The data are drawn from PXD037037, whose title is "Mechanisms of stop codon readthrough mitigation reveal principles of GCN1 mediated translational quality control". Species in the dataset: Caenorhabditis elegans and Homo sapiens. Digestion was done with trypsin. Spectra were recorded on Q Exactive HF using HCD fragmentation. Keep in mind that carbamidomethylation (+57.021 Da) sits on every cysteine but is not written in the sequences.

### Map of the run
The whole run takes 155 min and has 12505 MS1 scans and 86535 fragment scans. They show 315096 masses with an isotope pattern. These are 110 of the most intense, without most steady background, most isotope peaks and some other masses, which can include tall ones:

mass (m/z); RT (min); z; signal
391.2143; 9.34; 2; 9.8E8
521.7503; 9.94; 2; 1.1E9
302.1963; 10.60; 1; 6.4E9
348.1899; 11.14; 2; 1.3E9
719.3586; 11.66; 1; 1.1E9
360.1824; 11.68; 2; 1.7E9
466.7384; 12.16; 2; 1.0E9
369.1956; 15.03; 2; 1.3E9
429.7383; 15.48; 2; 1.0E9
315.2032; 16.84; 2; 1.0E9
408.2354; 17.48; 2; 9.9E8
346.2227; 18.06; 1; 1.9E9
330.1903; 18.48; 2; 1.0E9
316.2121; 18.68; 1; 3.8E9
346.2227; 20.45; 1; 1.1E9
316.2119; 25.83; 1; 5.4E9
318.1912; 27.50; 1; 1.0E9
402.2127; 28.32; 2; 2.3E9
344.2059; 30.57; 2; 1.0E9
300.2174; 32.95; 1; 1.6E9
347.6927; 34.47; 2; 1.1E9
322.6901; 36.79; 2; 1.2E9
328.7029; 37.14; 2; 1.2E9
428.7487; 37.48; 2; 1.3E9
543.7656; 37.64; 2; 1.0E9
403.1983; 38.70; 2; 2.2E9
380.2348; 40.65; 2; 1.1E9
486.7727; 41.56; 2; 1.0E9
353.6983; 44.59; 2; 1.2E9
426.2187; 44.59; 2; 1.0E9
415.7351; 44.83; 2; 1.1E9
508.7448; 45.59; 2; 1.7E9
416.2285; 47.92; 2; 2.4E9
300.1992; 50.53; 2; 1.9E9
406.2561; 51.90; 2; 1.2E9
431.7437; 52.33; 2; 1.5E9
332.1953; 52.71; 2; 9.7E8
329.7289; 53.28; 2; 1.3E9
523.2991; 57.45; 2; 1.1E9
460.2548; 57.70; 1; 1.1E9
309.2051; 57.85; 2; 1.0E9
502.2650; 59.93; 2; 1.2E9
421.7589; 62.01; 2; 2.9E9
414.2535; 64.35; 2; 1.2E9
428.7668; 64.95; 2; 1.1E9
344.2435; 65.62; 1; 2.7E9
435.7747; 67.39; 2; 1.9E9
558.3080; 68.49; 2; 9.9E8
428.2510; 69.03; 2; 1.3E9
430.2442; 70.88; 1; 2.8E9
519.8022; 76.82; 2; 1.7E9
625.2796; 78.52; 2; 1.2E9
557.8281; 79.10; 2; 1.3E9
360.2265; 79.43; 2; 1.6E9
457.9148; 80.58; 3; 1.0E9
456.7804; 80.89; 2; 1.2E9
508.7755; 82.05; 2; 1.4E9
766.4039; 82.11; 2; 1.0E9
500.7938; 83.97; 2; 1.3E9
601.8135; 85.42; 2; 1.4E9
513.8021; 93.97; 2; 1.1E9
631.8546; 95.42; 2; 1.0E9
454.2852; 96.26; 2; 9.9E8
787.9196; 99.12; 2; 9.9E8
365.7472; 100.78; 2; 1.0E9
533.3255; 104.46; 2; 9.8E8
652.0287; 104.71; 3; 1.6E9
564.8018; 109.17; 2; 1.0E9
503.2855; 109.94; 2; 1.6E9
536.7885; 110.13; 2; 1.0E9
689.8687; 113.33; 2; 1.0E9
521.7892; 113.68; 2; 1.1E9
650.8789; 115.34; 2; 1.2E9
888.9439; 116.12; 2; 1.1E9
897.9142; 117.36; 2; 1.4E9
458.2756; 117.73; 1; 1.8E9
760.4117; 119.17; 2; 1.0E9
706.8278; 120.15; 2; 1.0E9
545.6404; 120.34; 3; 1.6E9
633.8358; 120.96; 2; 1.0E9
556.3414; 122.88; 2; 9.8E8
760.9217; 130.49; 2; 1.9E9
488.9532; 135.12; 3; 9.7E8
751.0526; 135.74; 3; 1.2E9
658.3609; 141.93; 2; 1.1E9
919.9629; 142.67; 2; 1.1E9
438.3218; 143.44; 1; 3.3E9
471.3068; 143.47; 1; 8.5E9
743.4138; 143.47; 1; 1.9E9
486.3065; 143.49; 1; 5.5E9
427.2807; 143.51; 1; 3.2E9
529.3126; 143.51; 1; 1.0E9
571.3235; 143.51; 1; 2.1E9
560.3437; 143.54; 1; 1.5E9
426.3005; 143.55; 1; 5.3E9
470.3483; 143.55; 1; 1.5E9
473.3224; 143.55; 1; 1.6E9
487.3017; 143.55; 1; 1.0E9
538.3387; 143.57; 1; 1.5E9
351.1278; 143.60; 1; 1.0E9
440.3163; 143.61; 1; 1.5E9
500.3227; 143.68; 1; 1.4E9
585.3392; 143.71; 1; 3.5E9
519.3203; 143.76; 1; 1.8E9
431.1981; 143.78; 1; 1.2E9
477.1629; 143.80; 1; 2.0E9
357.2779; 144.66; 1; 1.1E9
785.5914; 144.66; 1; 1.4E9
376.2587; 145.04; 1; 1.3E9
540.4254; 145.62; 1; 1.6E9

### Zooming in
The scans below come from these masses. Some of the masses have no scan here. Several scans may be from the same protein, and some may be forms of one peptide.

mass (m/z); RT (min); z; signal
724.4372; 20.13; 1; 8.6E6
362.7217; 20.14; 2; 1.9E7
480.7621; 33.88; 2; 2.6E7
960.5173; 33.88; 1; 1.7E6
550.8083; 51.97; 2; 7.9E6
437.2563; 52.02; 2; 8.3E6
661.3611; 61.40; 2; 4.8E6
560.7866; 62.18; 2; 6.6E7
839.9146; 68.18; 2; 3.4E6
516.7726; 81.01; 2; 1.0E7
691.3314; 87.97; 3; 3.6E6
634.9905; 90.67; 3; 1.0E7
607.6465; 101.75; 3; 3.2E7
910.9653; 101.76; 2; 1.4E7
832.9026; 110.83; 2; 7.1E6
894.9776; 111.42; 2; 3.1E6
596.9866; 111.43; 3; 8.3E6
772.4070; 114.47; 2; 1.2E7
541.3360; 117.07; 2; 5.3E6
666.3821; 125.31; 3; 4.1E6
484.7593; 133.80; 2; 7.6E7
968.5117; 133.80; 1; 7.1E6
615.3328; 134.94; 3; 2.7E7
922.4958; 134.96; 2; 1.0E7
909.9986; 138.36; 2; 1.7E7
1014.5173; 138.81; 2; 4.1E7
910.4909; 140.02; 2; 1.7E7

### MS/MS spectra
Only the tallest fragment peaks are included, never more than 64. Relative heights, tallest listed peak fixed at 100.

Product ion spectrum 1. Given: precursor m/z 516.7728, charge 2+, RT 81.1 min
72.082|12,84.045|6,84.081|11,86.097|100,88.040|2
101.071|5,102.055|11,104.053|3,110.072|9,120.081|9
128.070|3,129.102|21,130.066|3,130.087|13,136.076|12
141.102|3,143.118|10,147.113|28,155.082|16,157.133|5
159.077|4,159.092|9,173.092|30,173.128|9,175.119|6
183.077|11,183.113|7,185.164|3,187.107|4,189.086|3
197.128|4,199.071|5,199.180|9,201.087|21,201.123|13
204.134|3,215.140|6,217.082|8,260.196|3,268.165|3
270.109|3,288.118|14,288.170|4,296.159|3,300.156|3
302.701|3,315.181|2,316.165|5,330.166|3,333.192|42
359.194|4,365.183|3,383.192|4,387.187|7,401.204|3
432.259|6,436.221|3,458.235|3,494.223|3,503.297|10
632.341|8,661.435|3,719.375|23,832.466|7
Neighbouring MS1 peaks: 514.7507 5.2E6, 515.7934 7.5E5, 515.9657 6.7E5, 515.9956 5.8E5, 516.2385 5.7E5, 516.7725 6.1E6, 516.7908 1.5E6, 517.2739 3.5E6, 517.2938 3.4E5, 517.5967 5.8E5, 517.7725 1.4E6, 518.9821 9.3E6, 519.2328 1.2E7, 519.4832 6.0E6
Proposed sequence: EALSEAVWK (confidence 99%)
From: Aldehyde dehydrogenase (alh-4, A0A486WWU7)
Marked peaks:
147.113,y1
333.192,y2
432.259,y3
503.297,y4
632.341,y5
719.375,y6
201.087,b2
401.204,b4
129.102,y1-H2O
130.087,y1-NH3
315.181,y2-H2O
316.165,y2-NH3
183.077,b2-H2O
296.159,b3-H2O
383.192,b4-H2O
102.055,a1
173.092,a2
173.128,int. LS-CO
183.113,int. LS-H2O
189.086,int. SE-CO
199.071,int. SE-H2O
201.123,int. LS
217.082,int. SE
270.109,int. SEA-H2O
288.118,int. SEA
300.156,int. EAV
330.166,int. LSE
387.187,int. SEAV
72.082,Imm-V
84.045,Imm-E-H2O
84.081,Imm-K-NH3
86.097,Imm-L/I
159.092,Imm-W

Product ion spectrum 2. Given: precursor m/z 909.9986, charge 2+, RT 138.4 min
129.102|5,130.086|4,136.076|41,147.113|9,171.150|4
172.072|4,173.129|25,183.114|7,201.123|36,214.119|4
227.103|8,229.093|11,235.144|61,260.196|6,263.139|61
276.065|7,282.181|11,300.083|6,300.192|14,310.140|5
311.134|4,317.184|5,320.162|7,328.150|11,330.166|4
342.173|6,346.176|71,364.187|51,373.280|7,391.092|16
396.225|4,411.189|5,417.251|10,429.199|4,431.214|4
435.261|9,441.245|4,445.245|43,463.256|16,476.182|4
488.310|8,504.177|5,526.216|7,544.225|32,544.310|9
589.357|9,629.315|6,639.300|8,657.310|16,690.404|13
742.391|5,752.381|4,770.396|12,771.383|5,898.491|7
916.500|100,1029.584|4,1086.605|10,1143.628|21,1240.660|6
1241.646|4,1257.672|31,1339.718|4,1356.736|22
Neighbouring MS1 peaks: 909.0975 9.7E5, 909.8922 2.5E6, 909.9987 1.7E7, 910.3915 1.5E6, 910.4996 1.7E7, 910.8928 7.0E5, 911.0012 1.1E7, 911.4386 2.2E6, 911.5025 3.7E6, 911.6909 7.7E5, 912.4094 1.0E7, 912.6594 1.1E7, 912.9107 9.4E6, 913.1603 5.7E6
Proposed sequence: YVTVVNGGIPETTDLLK (confidence 99%)
From: Aldehyde dehydrogenase (alh-4, A0A486WWU7)
Marked peaks:
147.113,y1
260.196,y2
373.280,y3
488.310,y4
589.357,y5
690.404,y6
916.500,y8
1029.584,y9
1086.605,y10
1143.628,y11
1257.672,y12
1356.736,y13
263.139,b2
364.187,b3
463.256,b4
129.102,y1-H2O
130.086,y1-NH3
898.491,y8-H2O
1339.718,y13-NH3
346.176,b3-H2O
445.245,b4-H2O
544.310,b5-H2O
235.144,a2
435.261,a4
172.072,int. NG
173.129,int. VT-CO
183.114,int. VT-H2O
201.123,int. VT
214.119,int. VN
227.103,int. PE
229.093,int. NGG
282.181,int. VTV-H2O
300.192,int. VTV
310.140,int. PET-H2O
328.150,int. PET
330.166,int. TDL
429.199,int. PETT
431.214,int. TTDL
544.225,int. PETTD
657.310,int. PETTDL
136.076,Imm-Y

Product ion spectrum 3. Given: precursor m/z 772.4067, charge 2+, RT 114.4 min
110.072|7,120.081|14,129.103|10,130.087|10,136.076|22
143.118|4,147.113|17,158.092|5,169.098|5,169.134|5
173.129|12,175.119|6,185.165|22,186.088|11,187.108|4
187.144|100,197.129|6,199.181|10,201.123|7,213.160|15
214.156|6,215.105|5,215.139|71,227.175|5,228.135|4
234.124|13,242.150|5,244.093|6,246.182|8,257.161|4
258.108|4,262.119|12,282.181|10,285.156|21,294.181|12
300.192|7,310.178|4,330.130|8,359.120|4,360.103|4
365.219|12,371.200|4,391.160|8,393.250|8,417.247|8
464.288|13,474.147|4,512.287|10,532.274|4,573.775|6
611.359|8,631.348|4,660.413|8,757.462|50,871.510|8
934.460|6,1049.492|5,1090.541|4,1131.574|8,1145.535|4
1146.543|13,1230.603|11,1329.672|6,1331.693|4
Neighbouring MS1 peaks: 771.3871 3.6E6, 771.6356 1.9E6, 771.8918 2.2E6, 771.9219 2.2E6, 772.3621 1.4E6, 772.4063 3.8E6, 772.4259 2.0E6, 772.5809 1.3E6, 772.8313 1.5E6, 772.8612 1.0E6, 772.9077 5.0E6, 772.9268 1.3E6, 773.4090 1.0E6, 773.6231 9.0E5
Proposed sequence: TLVDDENPPVAFVK (confidence 99%)
From: WD repeat-containing protein wdr-5.1 (wdr-5.1, Q17963)
Marked peaks:
147.113,y1
246.182,y2
393.250,y3
464.288,y4
660.413,y6
757.462,y7
871.510,y8
1230.603,y11
1329.672,y12
215.139,b2
129.103,y1-H2O
130.087,y1-NH3
197.129,b2-H2O
187.144,a2
185.165,int. LV-CO
213.160,int. LV
244.093,int. EN
294.181,int. PPV
330.130,int. VDD
359.120,int. DEN
360.103,int. DDE
365.219,int. PPVA
417.247,int. VAFV
474.147,int. DDEN
512.287,int. PPVAF
611.359,int. PPVAFV
120.081,Imm-F

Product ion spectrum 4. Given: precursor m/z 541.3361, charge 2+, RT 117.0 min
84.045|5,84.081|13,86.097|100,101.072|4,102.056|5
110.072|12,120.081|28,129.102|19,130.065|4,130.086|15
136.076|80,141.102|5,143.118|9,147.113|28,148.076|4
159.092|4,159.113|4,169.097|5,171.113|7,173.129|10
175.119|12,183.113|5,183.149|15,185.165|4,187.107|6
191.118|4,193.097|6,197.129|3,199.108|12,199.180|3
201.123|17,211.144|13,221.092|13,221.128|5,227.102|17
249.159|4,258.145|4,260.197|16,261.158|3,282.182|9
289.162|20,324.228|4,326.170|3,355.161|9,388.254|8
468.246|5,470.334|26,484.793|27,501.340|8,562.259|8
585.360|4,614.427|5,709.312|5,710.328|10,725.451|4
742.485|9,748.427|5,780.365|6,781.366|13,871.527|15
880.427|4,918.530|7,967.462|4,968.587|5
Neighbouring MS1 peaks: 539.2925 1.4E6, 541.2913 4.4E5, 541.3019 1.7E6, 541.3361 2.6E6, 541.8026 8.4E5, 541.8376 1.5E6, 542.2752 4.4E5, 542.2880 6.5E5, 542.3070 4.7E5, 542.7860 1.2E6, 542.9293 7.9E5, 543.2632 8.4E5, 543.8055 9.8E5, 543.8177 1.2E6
Proposed sequence: LPEQLLGAIK (confidence 99%)
From: Torsin-like protein (ooc-5, Q95NU5)
Marked peaks:
147.113,y1
260.197,y2
388.254,y4
501.340,y5
614.427,y6
742.485,y7
871.527,y8
968.587,y9
484.793,y9^2
211.144,b2
468.246,b4
129.102,y1-H2O
130.086,y1-NH3
725.451,y7-NH3
918.530,b9-NH3
183.149,a2
355.161,int. PEQ
84.045,Imm-E-H2O
84.081,Imm-K-NH3
86.097,Imm-L/I
101.072,Imm-Q
102.056,Imm-E

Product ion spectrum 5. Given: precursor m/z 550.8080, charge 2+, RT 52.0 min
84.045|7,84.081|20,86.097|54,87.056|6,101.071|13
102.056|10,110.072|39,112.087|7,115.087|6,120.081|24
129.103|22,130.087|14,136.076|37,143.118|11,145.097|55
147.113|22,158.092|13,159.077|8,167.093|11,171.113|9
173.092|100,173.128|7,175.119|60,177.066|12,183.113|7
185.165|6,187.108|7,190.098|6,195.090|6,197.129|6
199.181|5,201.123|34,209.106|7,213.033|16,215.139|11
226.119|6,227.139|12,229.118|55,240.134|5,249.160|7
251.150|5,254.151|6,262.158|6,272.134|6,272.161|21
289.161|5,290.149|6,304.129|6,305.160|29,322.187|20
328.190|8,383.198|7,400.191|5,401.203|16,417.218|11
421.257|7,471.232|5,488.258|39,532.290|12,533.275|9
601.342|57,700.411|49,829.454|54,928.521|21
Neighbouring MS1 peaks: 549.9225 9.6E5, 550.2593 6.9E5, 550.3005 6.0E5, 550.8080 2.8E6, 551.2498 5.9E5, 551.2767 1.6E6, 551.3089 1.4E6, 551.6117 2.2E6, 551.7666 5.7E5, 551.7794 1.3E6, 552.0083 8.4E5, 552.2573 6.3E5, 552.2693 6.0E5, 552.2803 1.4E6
Proposed sequence: TAVEVIAQNR (confidence 99%)
From: Structural maintenance of chromosomes protein 3 (smc-3, B2FDA8)
Marked peaks:
175.119,y1
289.161,y2
417.218,y3
488.258,y4
601.342,y5
700.411,y6
829.454,y7
928.521,y8
173.092,b2
272.161,b3
401.203,b4
158.092,y1-NH3
272.134,y2-NH3
400.191,y3-NH3
471.232,y4-NH3
254.151,b3-H2O
145.097,a2
143.118,int. AV-CO
171.113,int. AV
201.123,int. VE-CO
229.118,int. VE
84.045,Imm-E-H2O
86.097,Imm-L/I
87.056,Imm-N
101.071,Imm-Q
102.056,Imm-E
112.087,Imm-R-NH3

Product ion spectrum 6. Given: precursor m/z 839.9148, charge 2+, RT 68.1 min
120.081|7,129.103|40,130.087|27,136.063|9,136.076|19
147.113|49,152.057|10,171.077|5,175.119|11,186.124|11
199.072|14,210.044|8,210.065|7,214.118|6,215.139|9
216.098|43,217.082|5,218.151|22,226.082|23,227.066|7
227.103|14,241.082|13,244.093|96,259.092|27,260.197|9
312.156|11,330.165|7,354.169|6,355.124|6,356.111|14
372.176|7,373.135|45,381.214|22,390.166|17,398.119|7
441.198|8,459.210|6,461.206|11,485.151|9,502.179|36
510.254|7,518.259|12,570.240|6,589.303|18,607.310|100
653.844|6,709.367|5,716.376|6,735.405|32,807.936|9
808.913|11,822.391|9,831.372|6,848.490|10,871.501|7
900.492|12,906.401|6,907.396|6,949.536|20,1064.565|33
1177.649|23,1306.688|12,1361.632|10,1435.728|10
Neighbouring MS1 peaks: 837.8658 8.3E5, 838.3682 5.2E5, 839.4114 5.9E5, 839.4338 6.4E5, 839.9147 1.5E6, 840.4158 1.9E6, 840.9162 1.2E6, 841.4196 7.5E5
Proposed sequence: NEEELDTIKPEYAK (confidence 99%)
From: Structural maintenance of chromosomes protein 3 (smc-3, B2FDA8)
Marked peaks:
147.113,y1
218.151,y2
381.214,y3
510.254,y4
607.310,y5
735.405,y6
848.490,y7
949.536,y8
1064.565,y9
1177.649,y10
1306.688,y11
653.844,y11^2
1435.728,y12
244.093,b2
373.135,b3
502.179,b4
129.103,y1-H2O
130.087,y1-NH3
589.303,y5-H2O
709.367,y12-H2O^2
226.082,b2-H2O
227.066,b2-NH3
355.124,b3-H2O
356.111,b3-NH3
485.151,b4-NH3
216.098,a2
199.072,int. DT-H2O
215.139,int. TI
217.082,int. DT
227.103,int. PE
241.082,int. EE-H2O
259.092,int. EE
312.156,int. LDT-H2O
330.165,int. LDT
354.169,int. EEL-H2O
372.176,int. EEL
390.166,int. PEY
459.210,int. ELDT
461.206,int. PEYA
518.259,int. KPEY
136.076,Imm-Y

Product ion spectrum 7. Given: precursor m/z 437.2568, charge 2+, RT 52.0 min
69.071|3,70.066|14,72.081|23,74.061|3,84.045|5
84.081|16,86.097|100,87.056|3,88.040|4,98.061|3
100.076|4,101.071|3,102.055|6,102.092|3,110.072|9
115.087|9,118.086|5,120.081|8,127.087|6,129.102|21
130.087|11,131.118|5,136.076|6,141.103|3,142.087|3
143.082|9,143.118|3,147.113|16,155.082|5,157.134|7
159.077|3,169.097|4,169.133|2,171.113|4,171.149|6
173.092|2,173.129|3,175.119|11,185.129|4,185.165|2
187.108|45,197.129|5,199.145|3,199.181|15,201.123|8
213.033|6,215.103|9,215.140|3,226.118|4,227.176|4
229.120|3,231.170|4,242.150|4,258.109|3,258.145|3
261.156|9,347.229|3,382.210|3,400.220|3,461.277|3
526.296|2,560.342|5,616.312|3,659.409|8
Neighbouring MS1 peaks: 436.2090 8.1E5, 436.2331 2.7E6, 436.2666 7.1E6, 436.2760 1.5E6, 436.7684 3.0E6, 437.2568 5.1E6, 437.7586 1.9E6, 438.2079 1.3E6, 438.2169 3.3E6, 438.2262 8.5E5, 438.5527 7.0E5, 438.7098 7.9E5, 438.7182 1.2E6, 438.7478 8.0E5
Proposed sequence: DVVVNSIK (confidence 95%)
From: Torsin-like protein (ooc-5, Q95NU5)
Marked peaks:
147.113,y1
347.229,y3
461.277,y4
560.342,y5
659.409,y6
215.103,b2
129.102,y1-H2O
130.087,y1-NH3
88.040,a1
187.108,a2
171.149,int. VV-CO
173.129,int. SI-CO
199.145,int. VV
201.123,int. SI
400.220,int. VVNS
72.081,Imm-V
84.081,Imm-K-NH3
86.097,Imm-L/I
87.056,Imm-N

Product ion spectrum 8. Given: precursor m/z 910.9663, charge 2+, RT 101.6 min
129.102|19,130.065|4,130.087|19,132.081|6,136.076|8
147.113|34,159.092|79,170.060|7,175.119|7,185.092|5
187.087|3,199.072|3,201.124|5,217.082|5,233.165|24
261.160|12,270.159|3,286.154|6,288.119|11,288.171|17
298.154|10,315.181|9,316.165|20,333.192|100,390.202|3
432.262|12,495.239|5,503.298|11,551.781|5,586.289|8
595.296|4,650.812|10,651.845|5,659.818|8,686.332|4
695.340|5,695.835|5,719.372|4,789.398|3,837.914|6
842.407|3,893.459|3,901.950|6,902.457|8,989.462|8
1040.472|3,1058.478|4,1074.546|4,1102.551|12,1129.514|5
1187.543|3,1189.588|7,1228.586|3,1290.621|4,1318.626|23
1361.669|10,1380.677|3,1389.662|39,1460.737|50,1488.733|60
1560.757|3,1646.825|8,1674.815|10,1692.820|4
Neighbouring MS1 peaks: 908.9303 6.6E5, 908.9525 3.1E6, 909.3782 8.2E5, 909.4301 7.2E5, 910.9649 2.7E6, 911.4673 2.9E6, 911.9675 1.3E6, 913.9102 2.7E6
Compared with scan 1, the neutral mass is about 788.39 Da heavier. Recurring here: scan 1's y1, y2, y3, y4 and y6. Shifted by that mass: scan 1's b2 to 989.462 (b8 here), b4 to 1189.588 (b10 here).
Proposed sequence: FIEENREALSEAVWK (confidence 99%)
From: Aldehyde dehydrogenase (alh-4, A0A486WWU7)
Marked peaks:
147.113,y1
333.192,y2
432.262,y3
503.298,y4
719.372,y6
651.845,y11^2
1560.757,y13
261.160,b2
390.202,b3
789.398,b6
989.462,b8
495.239,b8^2
1102.551,b9
551.781,b9^2
1189.588,b10
595.296,b10^2
1318.626,b11
659.818,b11^2
1389.662,b12
695.340,b12^2
1488.733,b13
1674.815,b14
837.914,b14^2
129.102,y1-H2O
130.087,y1-NH3
315.181,y2-H2O
316.165,y2-NH3
586.289,b10-H2O^2
650.812,b11-H2O^2
686.332,b12-H2O^2
233.165,a2
1361.669,a12
1460.737,a13
1646.825,a14
901.950,p-H2O^2
902.457,p-NH3^2
199.072,int. SE-H2O
201.124,int. LS
217.082,int. SE
286.154,int. VW
288.119,int. SEA
159.092,Imm-W
695.835,b12^2 iso1

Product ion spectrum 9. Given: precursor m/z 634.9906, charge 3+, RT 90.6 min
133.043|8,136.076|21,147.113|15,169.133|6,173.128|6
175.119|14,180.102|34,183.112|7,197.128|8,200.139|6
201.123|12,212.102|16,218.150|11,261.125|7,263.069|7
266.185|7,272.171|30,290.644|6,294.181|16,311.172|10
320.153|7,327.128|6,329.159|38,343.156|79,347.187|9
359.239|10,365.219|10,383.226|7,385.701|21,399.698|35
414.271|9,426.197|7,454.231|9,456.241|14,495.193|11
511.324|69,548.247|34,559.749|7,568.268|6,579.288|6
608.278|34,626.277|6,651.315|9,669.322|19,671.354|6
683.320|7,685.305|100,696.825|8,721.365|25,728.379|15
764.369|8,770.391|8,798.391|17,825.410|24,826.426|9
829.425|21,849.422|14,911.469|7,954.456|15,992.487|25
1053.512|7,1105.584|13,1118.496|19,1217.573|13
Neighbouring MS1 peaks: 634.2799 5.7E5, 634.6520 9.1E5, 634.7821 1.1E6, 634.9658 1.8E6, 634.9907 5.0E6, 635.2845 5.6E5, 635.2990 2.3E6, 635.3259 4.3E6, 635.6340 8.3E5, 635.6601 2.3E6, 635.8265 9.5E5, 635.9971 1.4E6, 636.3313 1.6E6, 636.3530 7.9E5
Proposed sequence: ERFDHILYTGCPPVAK (confidence 75%); else ERFDHIIYTGCPPVAK (confidence 20%)
The I/L forms fit the peaks equally well.
From: Aldehyde dehydrogenase (alh-4, A0A486WWU7)
Marked peaks for the leading candidate:
147.113,y1
218.150,y2
414.271,y4
511.324,y5
671.354,y6
728.379,y7
829.425,y8
992.487,y9
548.247,b4
685.305,b5
343.156,b5^2
798.391,b6
399.698,b6^2
911.469,b7
456.241,b7^2
696.825,b11^2
200.139,y2-H2O
201.123,y2-NH3
579.288,b9-H2O^2
770.391,a6
169.133,int. PV-CO
197.128,int. PV
294.181,int. PPV
365.219,int. PPVA
133.043,Imm-C(cam)
136.076,Imm-Y

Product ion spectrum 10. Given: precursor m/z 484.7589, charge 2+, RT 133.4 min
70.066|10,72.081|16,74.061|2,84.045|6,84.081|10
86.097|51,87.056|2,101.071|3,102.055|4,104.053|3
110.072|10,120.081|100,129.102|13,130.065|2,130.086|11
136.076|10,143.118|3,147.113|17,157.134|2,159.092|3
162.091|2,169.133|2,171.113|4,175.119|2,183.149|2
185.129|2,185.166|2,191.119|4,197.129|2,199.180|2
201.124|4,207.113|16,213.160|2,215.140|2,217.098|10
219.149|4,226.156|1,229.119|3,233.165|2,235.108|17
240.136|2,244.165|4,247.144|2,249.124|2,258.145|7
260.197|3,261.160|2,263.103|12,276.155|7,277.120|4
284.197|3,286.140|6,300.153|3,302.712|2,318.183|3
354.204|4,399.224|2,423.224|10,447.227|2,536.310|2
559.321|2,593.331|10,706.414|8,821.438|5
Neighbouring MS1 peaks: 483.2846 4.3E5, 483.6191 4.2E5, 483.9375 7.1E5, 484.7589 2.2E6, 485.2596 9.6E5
Proposed sequence: FDLGLFEK (confidence 99%)
From: Probable sodium/potassium-transporting ATPase subunit beta-3 (nkb-3, Q9XUY5)
Marked peaks:
147.113,y1
276.155,y2
423.224,y3
536.310,y4
593.331,y5
706.414,y6
821.438,y7
263.103,b2
129.102,y1-H2O
130.086,y1-NH3
258.145,y2-H2O
235.108,a2
143.118,int. LG-CO
171.113,int. LG
201.124,int. DL-CO
229.119,int. DL
233.165,int. LF-CO
249.124,int. FE-CO
261.160,int. LF
277.120,int. FE
284.197,int. LGL
286.140,int. DLG
318.183,int. GLF
399.224,int. DLGL
447.227,int. GLFE
84.045,Imm-E-H2O
84.081,Imm-K-NH3
86.097,Imm-L/I
102.055,Imm-E
120.081,Imm-F

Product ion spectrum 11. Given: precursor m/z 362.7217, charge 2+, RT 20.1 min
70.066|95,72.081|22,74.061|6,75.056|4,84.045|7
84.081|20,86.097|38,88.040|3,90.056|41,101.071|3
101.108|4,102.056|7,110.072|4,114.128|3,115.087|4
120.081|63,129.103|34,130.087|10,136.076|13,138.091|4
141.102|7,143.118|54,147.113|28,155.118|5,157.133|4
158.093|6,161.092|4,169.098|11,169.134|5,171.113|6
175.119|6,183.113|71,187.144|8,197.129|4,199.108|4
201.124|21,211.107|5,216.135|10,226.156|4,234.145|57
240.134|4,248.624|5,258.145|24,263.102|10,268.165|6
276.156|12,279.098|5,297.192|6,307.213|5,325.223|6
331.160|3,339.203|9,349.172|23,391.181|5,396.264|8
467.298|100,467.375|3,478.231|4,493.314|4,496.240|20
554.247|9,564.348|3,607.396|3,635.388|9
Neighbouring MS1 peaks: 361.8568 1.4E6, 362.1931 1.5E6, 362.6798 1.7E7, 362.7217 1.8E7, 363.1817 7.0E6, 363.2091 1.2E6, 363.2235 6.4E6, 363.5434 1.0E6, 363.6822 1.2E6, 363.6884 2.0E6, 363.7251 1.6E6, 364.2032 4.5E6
Proposed sequence: KPVAAPAA (confidence 99%)
From: Probable sodium/potassium-transporting ATPase subunit beta-3 (nkb-3, Q9XUY5)
Marked peaks:
90.056,y1
161.092,y2
258.145,y3
226.156,b2
325.223,b3
396.264,b4
467.298,b5
564.348,b6
635.388,b7
240.134,y3-H2O
307.213,b3-H2O
101.108,a1
607.396,a7
268.165,int. PVA
339.203,int. PVAA
70.066,Imm-P
72.081,Imm-V
84.081,Imm-K-NH3

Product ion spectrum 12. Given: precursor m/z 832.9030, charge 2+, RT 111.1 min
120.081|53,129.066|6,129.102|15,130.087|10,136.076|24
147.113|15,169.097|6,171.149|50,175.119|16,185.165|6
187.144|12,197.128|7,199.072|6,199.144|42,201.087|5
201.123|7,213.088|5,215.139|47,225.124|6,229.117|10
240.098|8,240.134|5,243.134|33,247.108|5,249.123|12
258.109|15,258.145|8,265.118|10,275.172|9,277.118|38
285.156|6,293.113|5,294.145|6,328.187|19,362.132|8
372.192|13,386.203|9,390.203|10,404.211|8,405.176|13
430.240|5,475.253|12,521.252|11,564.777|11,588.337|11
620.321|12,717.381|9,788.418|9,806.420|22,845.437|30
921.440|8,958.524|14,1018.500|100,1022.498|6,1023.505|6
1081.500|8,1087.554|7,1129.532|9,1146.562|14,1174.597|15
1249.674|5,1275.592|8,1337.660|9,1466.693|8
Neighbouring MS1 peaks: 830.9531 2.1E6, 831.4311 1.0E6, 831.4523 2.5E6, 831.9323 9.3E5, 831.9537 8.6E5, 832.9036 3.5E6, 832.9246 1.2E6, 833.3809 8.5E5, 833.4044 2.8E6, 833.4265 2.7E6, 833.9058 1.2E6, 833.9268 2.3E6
Proposed sequence: EIFEQPDSVVNTMR (confidence 99%)
From: glutamine--fructose-6-phosphate transaminase (isomerizing) (gfat-1, Q19130)
Marked peaks:
175.119,y1
521.252,y4
620.321,y5
806.420,y7
921.440,y8
1018.500,y9
1146.562,y10
1275.592,y11
243.134,b2
390.203,b3
788.418,y7-H2O
1129.532,y10-NH3
564.777,y10-H2O^2
225.124,b2-H2O
372.192,b3-H2O
215.139,a2
213.088,int. PD
240.098,int. EQ-H2O
249.123,int. FE-CO
258.109,int. EQ
277.118,int. FE
405.176,int. FEQ
120.081,Imm-F
Further peaks fit a co-eluting peptide: VVEYSELGAELAEQK/2 at m/z 832.92, with y1 147.113, b2 199.144, y2 275.172, b3 328.187, y3 404.211, y4 475.253, y5 588.337, y6 717.381, y8 845.437, y9 958.524, y11 1174.597, y12 1337.660

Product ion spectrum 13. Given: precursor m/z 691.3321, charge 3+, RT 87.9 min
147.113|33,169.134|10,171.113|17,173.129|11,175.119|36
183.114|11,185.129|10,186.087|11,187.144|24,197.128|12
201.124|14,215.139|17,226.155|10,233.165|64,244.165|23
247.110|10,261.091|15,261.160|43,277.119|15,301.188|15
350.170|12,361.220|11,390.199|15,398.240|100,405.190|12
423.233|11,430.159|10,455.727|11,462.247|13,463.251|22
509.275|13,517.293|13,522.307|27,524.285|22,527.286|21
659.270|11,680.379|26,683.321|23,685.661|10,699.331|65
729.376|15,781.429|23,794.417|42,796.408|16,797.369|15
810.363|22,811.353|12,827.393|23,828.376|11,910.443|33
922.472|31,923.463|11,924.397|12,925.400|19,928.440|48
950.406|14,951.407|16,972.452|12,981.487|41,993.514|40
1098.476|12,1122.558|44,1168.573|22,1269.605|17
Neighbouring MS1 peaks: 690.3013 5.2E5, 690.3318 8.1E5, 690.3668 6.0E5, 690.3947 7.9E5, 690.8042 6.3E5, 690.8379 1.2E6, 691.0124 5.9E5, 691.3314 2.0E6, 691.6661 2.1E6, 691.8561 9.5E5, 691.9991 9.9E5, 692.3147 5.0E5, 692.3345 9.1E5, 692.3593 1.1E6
Proposed sequence: LATHVCIN(deam)AYTQGDEPGPK (confidence 65%); else something unlisted (confidence 35%)
From: Large ribosomal subunit protein mL54 (mrpl-54, O17839), if the peptide is right
Marked peaks:
147.113,y1
244.165,y2
301.188,y3
398.240,y4
527.286,y5
699.331,y7
350.170,y7^2
827.393,y8
928.440,y9
185.129,b2
423.233,b4
522.307,b5
910.443,b8
455.727,b8^2
981.487,b9
226.155,y2-H2O
509.275,y5-H2O
810.363,y8-NH3
405.190,y8-H2O^2
685.661,p-NH3^3
430.159,int. QGDE

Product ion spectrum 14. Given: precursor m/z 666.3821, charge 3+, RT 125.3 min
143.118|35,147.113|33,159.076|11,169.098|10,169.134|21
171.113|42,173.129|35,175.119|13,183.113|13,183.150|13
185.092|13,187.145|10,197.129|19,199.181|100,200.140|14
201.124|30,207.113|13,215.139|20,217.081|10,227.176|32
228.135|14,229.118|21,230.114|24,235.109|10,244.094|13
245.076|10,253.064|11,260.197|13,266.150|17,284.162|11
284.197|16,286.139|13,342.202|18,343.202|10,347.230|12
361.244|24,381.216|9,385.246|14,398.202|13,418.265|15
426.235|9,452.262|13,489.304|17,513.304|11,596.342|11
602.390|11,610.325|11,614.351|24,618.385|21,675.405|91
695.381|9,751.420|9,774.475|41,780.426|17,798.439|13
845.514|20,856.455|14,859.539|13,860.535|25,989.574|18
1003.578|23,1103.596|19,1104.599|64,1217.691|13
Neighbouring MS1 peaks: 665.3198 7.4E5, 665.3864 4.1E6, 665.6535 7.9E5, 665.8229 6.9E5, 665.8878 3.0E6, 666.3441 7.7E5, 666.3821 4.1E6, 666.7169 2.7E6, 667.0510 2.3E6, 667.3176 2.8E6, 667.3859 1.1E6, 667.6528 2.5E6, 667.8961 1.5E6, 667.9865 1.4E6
Proposed sequence: NLLPVLHFEKVVCSTLK (confidence 30%); else something unlisted (confidence 70%)
From: F-box only protein 5 (FBXO5, Q9UKT4, Homo sapiens), if the peptide is right
Marked peaks:
147.113,y1
260.197,y2
361.244,y3
780.426,y13^2
228.135,b2
596.342,b10^2
385.246,b7-H2O^2
200.140,a2
Further peaks fit a co-eluting peptide: ILDEGSLLAATVK/2 at m/z 665.39, with b2 227.176, b3 342.202, y3 347.230, y4 418.265, y5 489.304, y6 602.390, y11 1103.596

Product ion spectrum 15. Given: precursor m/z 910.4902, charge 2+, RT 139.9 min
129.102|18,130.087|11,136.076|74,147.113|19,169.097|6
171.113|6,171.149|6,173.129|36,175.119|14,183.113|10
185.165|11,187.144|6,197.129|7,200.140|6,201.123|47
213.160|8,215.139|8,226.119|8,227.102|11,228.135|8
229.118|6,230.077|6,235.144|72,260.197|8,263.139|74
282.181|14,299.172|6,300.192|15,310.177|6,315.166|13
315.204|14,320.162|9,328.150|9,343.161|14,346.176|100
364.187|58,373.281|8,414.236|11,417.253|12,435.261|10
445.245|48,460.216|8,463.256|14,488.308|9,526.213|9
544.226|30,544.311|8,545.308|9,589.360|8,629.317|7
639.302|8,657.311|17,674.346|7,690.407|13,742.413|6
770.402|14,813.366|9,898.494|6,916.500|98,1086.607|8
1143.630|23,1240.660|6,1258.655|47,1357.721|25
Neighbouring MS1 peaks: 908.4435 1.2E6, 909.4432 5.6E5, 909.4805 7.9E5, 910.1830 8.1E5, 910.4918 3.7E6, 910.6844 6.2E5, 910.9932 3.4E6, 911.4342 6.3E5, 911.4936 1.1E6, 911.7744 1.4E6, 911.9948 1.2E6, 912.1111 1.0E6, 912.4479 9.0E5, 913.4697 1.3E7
Compared with scan 2, the neutral mass is about 0.98 Da heavier. Shared peaks include scan 2's y2, y3, y4, y5, y6, y8, y10 and y11. Moved by the same mass: that scan's y12 to 1258.655, y13 to 1357.721.
Proposed sequence: YVTVVN(deam)GGIPETTDLLK (confidence 99%)
From: Aldehyde dehydrogenase (alh-4, A0A486WWU7)
Marked peaks:
147.113,y1
260.197,y2
373.281,y3
488.308,y4
589.360,y5
690.407,y6
916.500,y8
1086.607,y10
1143.630,y11
1258.655,y12
1357.721,y13
263.139,b2
364.187,b3
463.256,b4
129.102,y1-H2O
130.087,y1-NH3
898.494,y8-H2O
346.176,b3-H2O
445.245,b4-H2O
544.311,b5-H2O
235.144,a2
435.261,a4
171.113,int. GI
173.129,int. VT-CO
183.113,int. VT-H2O
201.123,int. VT
227.102,int. PE
228.135,int. GGI
229.118,int. DL
230.077,int. N(deam)GG
282.181,int. VTV-H2O
300.192,int. VTV
328.150,int. PET
343.161,int. N(deam)GGI
544.226,int. PETTD
657.311,int. PETTDL
136.076,Imm-Y

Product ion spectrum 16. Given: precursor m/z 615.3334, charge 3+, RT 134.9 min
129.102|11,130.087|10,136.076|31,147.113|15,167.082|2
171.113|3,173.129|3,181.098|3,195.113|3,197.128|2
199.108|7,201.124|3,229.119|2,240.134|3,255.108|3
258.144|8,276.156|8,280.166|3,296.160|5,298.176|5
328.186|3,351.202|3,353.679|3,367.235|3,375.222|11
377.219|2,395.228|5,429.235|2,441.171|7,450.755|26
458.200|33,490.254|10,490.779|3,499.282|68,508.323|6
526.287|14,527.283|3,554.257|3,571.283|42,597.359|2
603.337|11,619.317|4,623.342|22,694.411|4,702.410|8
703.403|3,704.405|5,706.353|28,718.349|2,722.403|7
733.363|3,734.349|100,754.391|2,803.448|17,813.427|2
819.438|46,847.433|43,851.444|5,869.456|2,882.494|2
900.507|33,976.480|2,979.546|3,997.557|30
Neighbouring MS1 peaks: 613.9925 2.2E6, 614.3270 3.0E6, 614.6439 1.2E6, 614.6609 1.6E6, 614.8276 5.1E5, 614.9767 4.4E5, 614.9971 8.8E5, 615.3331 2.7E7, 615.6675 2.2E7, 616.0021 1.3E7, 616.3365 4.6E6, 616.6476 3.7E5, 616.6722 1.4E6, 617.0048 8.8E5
Proposed sequence: DRADLYIPPTVLDVEK (confidence 99%)
From: Aldehyde dehydrogenase (alh-4, A0A486WWU7)
Marked peaks:
147.113,y1
276.156,y2
375.222,y3
490.254,y4
603.337,y5
702.410,y6
803.448,y7
900.507,y8
450.755,y8^2
997.557,y9
499.282,y9^2
458.200,b4
571.283,b5
734.349,b6
847.433,b7
129.102,y1-H2O
130.087,y1-NH3
258.144,y2-H2O
882.494,y8-H2O
979.546,y9-H2O
255.108,b2-NH3
441.171,b4-NH3
554.257,b5-NH3
706.353,a6
819.438,a7
171.113,int. PT-CO
173.129,int. TV-CO
181.098,int. PT-H2O
195.113,int. PP
199.108,int. PT
201.124,int. TV
229.119,int. DL
280.166,int. PTV-H2O
296.160,int. PPT
298.176,int. PTV
328.186,int. VLD
395.228,int. PPTV
429.235,int. TVLD
526.287,int. PTVLD
623.342,int. PPTVLD
136.076,Imm-Y

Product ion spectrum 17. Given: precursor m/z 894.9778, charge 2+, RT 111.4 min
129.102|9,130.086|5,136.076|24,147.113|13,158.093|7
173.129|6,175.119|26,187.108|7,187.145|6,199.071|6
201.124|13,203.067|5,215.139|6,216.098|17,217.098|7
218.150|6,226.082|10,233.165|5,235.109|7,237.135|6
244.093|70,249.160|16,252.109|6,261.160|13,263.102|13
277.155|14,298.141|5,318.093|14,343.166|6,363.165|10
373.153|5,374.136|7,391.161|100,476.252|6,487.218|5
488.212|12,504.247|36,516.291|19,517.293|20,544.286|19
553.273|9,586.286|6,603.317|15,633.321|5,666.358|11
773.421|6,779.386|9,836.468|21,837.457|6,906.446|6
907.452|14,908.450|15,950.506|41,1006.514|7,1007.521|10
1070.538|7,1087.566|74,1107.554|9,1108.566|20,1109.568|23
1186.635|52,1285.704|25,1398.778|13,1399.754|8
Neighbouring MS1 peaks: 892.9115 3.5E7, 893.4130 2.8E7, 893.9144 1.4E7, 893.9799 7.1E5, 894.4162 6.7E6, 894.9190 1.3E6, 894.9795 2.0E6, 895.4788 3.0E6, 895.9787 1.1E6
Proposed sequence: NEFLVVHNGIITNYR (confidence 99%)
From: glutamine--fructose-6-phosphate transaminase (isomerizing) (gfat-1, Q19130)
Marked peaks:
175.119,y1
553.273,y4
666.358,y5
836.468,y7
950.506,y8
1087.566,y9
544.286,y9^2
1186.635,y10
1285.704,y11
1398.778,y12
244.093,b2
391.161,b3
504.247,b4
603.317,b5
158.093,y1-NH3
1070.538,y9-NH3
226.082,b2-H2O
373.153,b3-H2O
374.136,b3-NH3
487.218,b4-NH3
586.286,b5-NH3
216.098,a2
363.165,a3
476.252,a4
187.145,int. IT-CO
215.139,int. IT
233.165,int. FL-CO
237.135,int. VH
252.109,int. HN
261.160,int. FL
136.076,Imm-Y

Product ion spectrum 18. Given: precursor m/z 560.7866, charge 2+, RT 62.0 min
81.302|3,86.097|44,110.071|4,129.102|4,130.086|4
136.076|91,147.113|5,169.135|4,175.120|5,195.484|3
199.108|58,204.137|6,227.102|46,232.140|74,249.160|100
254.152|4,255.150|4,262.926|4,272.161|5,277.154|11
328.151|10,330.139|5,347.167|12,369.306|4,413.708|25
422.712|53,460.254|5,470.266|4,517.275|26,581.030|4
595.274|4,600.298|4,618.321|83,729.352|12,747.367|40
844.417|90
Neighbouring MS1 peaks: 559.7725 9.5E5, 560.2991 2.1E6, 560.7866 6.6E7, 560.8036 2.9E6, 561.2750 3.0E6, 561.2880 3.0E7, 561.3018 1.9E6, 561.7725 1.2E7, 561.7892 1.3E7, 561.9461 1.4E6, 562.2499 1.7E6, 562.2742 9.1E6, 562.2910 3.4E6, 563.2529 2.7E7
Proposed sequence: YIPETGIDGR (confidence 99%)
From: Probable sodium/potassium-transporting ATPase subunit beta-3 (nkb-3, Q9XUY5)
Marked peaks:
175.120,y1
232.140,y2
347.167,y3
460.254,y4
517.275,y5
618.321,y6
747.367,y7
844.417,y8
422.712,y8^2
277.154,b2
330.139,y3-NH3
729.352,y7-H2O
413.708,y8-H2O^2
249.160,a2
199.108,int. PE-CO
227.102,int. PE
254.152,int. TGI-H2O
272.161,int. TGI
328.151,int. PET
86.097,Imm-L/I
136.076,Imm-Y

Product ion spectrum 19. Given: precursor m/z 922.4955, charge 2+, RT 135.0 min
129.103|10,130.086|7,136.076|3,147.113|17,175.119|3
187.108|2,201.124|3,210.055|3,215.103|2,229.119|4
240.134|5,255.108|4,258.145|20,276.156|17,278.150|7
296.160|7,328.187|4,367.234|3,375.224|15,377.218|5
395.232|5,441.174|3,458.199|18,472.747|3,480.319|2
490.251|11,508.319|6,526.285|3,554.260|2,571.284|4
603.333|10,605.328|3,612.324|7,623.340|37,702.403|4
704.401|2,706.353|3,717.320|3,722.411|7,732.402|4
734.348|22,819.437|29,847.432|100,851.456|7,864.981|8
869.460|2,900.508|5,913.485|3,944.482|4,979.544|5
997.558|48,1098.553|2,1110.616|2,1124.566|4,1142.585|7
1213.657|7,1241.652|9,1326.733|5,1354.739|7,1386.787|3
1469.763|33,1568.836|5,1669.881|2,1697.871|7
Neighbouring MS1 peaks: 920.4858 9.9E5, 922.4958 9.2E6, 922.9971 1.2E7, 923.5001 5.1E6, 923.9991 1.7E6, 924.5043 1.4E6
The same neutral mass as scan 16, in a different charge state and at about the same time. Shared peaks include scan 16's y1, y2, y3, y4, y5, y6, y8 and y9.
Proposed sequence: DRADLYIPPTVLDVEK (confidence 99%)
From: Aldehyde dehydrogenase (alh-4, A0A486WWU7)
Marked peaks:
147.113,y1
276.156,y2
375.224,y3
490.251,y4
603.333,y5
702.403,y6
900.508,y8
997.558,y9
1386.787,y12
864.981,y15^2
458.199,b4
571.284,b5
734.348,b6
847.432,b7
944.482,b8
472.747,b8^2
1142.585,b10
1241.652,b11
1354.739,b12
1469.763,b13
1568.836,b14
1697.871,b15
129.103,y1-H2O
130.086,y1-NH3
258.145,y2-H2O
979.544,y9-H2O
255.108,b2-NH3
441.174,b4-NH3
554.260,b5-NH3
717.320,b6-NH3
1124.566,b10-H2O
612.324,b11-H2O^2
706.353,a6
819.437,a7
1213.657,a11
1669.881,a15
913.485,p-H2O^2
187.108,int. DV-CO
201.124,int. TV
215.103,int. DV
229.119,int. DL
278.150,int. PPT-H2O
296.160,int. PPT
328.187,int. VLD
395.232,int. PPTV
526.285,int. PTVLD
623.340,int. PPTVLD
136.076,Imm-Y

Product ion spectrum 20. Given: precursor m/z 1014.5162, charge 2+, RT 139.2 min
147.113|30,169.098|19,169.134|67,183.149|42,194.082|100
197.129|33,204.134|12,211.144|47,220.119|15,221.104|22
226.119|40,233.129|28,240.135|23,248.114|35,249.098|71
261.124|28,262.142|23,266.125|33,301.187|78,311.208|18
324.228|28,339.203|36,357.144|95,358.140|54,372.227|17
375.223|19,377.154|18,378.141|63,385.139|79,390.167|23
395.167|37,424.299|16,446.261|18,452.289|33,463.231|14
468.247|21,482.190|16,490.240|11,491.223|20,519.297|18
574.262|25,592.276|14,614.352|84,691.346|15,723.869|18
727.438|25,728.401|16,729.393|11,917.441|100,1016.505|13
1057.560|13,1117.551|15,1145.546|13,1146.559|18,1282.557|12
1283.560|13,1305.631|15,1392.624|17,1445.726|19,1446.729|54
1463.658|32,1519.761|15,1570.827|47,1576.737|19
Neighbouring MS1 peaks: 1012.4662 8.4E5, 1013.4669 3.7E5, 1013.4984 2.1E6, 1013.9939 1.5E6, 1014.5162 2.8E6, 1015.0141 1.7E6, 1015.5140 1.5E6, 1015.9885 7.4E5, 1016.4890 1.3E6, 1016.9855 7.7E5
Proposed sequence: GAPIIIADCTVPEGDLAGMK (confidence 99%)
From: glutamine--fructose-6-phosphate transaminase (isomerizing) (gfat-1, Q19130)
Marked peaks:
147.113,y1
519.297,y5
691.346,y7
917.441,y9
1016.505,y10
1117.551,y11
1392.624,y13
1463.658,y14
1576.737,y15
226.119,b3
339.203,b4
452.289,b5
261.124,y2-NH3
311.208,a4
Further peaks fit a co-eluting peptide: QHEITLNSFDDLPAALDK/2 at m/z 1014.01, with y2 262.142, b2 266.125, y3 375.223, b3 395.167, y4 446.261, y6 614.352, y7 727.438, y12 1305.631, y14 1519.761

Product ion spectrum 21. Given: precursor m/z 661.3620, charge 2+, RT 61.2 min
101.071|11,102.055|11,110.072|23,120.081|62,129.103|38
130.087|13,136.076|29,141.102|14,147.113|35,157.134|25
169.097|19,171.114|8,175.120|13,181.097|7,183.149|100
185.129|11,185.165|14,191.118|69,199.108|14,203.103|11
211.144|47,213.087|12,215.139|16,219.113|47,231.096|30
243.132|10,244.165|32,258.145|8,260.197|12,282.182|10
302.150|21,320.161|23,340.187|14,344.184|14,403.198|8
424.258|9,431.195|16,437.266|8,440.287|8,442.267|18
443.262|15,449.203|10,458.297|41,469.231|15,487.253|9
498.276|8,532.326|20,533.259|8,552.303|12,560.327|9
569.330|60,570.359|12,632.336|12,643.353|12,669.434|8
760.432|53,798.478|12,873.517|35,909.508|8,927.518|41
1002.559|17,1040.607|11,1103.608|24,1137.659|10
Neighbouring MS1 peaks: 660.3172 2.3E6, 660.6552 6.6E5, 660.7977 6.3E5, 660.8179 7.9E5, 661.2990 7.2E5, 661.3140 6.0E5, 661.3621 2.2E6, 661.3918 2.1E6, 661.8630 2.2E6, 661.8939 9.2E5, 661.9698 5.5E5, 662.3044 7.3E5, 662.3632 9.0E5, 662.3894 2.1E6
Proposed sequence: AFTELVETQRK (confidence 99%)
From: Aldehyde dehydrogenase (alh-4, A0A486WWU7)
Marked peaks:
147.113,y1
532.326,y4
760.432,y6
873.517,y7
437.266,y7^2
1002.559,y8
1103.608,y9
552.303,y9^2
219.113,b2
320.161,b3
449.203,b4
129.103,y1-H2O
130.087,y1-NH3
302.150,b3-H2O
431.195,b4-H2O
191.118,a2
344.184,int. TEL
101.071,Imm-Q
102.055,Imm-E
120.081,Imm-F

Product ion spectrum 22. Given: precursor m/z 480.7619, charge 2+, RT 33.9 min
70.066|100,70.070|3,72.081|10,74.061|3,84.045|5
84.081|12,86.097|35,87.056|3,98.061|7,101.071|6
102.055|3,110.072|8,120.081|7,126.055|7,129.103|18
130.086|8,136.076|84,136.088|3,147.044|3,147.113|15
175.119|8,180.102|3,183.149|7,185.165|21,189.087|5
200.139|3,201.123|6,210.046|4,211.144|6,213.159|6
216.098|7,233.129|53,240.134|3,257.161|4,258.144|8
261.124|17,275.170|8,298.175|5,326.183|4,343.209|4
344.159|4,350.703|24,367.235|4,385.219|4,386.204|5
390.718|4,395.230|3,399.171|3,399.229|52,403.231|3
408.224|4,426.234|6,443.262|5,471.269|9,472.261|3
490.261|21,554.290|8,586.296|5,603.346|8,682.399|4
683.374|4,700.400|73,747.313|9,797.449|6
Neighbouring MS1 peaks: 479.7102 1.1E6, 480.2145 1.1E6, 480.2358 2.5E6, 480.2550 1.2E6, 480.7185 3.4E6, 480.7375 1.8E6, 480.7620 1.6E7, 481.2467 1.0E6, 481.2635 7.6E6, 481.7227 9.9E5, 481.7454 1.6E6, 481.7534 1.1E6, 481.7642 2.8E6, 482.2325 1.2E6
Proposed sequence: YPPLSQQK (confidence 99%)
From: Aldehyde dehydrogenase (alh-4, A0A486WWU7)
Marked peaks:
147.113,y1
275.170,y2
403.231,y3
490.261,y4
603.346,y5
700.400,y6
350.703,y6^2
797.449,y7
399.229,y7^2
261.124,b2
129.103,y1-H2O
130.086,y1-NH3
257.161,y2-H2O
258.144,y2-NH3
385.219,y3-H2O
386.204,y3-NH3
683.374,y6-NH3
390.718,y7-NH3^2
233.129,a2
183.149,int. PL-CO
201.123,int. LS
211.144,int. PL
216.098,int. SQ
298.175,int. PLS
344.159,int. SQQ
395.230,int. PPLS
426.234,int. PLSQ
554.290,int. PLSQQ
70.066,Imm-P
84.045,Imm-Q-NH3
84.081,Imm-K-NH3
86.097,Imm-L/I
101.071,Imm-Q
136.076,Imm-Y

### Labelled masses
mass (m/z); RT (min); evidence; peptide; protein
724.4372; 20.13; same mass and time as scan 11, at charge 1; KPVAAPAA; nkb-3
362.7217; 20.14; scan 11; KPVAAPAA; nkb-3
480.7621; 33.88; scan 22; YPPLSQQK; alh-4
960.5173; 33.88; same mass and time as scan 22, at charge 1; YPPLSQQK; alh-4
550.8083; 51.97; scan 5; TAVEVIAQNR; smc-3
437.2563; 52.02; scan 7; DVVVNSIK; ooc-5
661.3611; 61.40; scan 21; AFTELVETQRK; alh-4
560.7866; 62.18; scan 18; YIPETGIDGR; nkb-3
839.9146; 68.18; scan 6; NEEELDTIKPEYAK; smc-3
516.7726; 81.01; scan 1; EALSEAVWK; alh-4
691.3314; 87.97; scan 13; LATHVCIN(deam)AYTQGDEPGPK (uncertain); mrpl-54, if the peptide is right
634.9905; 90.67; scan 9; ERFDHILYTGCPPVAK (I or L uncertain); alh-4
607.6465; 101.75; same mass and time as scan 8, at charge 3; FIEENREALSEAVWK; alh-4
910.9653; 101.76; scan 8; FIEENREALSEAVWK; alh-4
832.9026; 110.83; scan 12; EIFEQPDSVVNTMR; gfat-1
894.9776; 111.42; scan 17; NEFLVVHNGIITNYR; gfat-1
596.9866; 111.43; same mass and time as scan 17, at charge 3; NEFLVVHNGIITNYR; gfat-1
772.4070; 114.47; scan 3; TLVDDENPPVAFVK; wdr-5.1
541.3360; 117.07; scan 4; LPEQLLGAIK; ooc-5
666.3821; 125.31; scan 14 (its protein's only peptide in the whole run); NLLPVLHFEKVVCSTLK (only a guess); FBXO5, if the peptide is right (rests on one peptide)
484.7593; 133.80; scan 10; FDLGLFEK; nkb-3
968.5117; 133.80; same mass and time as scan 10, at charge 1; FDLGLFEK; nkb-3
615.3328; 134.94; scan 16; DRADLYIPPTVLDVEK; alh-4
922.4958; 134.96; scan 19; DRADLYIPPTVLDVEK; alh-4
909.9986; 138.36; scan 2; YVTVVNGGIPETTDLLK; alh-4
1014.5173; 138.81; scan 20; GAPIIIADCTVPEGDLAGMK; gfat-1
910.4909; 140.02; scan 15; YVTVVN(deam)GGIPETTDLLK; alh-4

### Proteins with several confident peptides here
- Scans 1, 2, 8, 9, 15, 16, 19, 21 and 22: 7 peptides of Aldehyde dehydrogenase (alh-4, A0A486WWU7). These scans cover residues 2-12, 35-49, 161-193, 311-326 and 443-450 of its 495 residues.
- Scans 4 and 7: 2 peptides of Torsin-like protein (ooc-5, Q95NU5). These scans cover residues 85-92 and 183-192 of its 356 residues.
- Scans 5 and 6: 2 peptides of Structural maintenance of chromosomes protein 3 (smc-3, B2FDA8). These scans cover residues 341-354 and 552-561 of its 1261 residues.
- Scans 10, 11 and 18: 3 peptides of Probable sodium/potassium-transporting ATPase subunit beta-3 (nkb-3, Q9XUY5). These scans cover residues 163-170, 241-250 and 310-317 of its 317 residues.
- Scans 12, 17 and 20: 3 peptides of glutamine--fructose-6-phosphate transaminase (isomerizing) (gfat-1, Q19130). These scans cover residues 115-129, 372-385 and 657-676 of its 725 residues.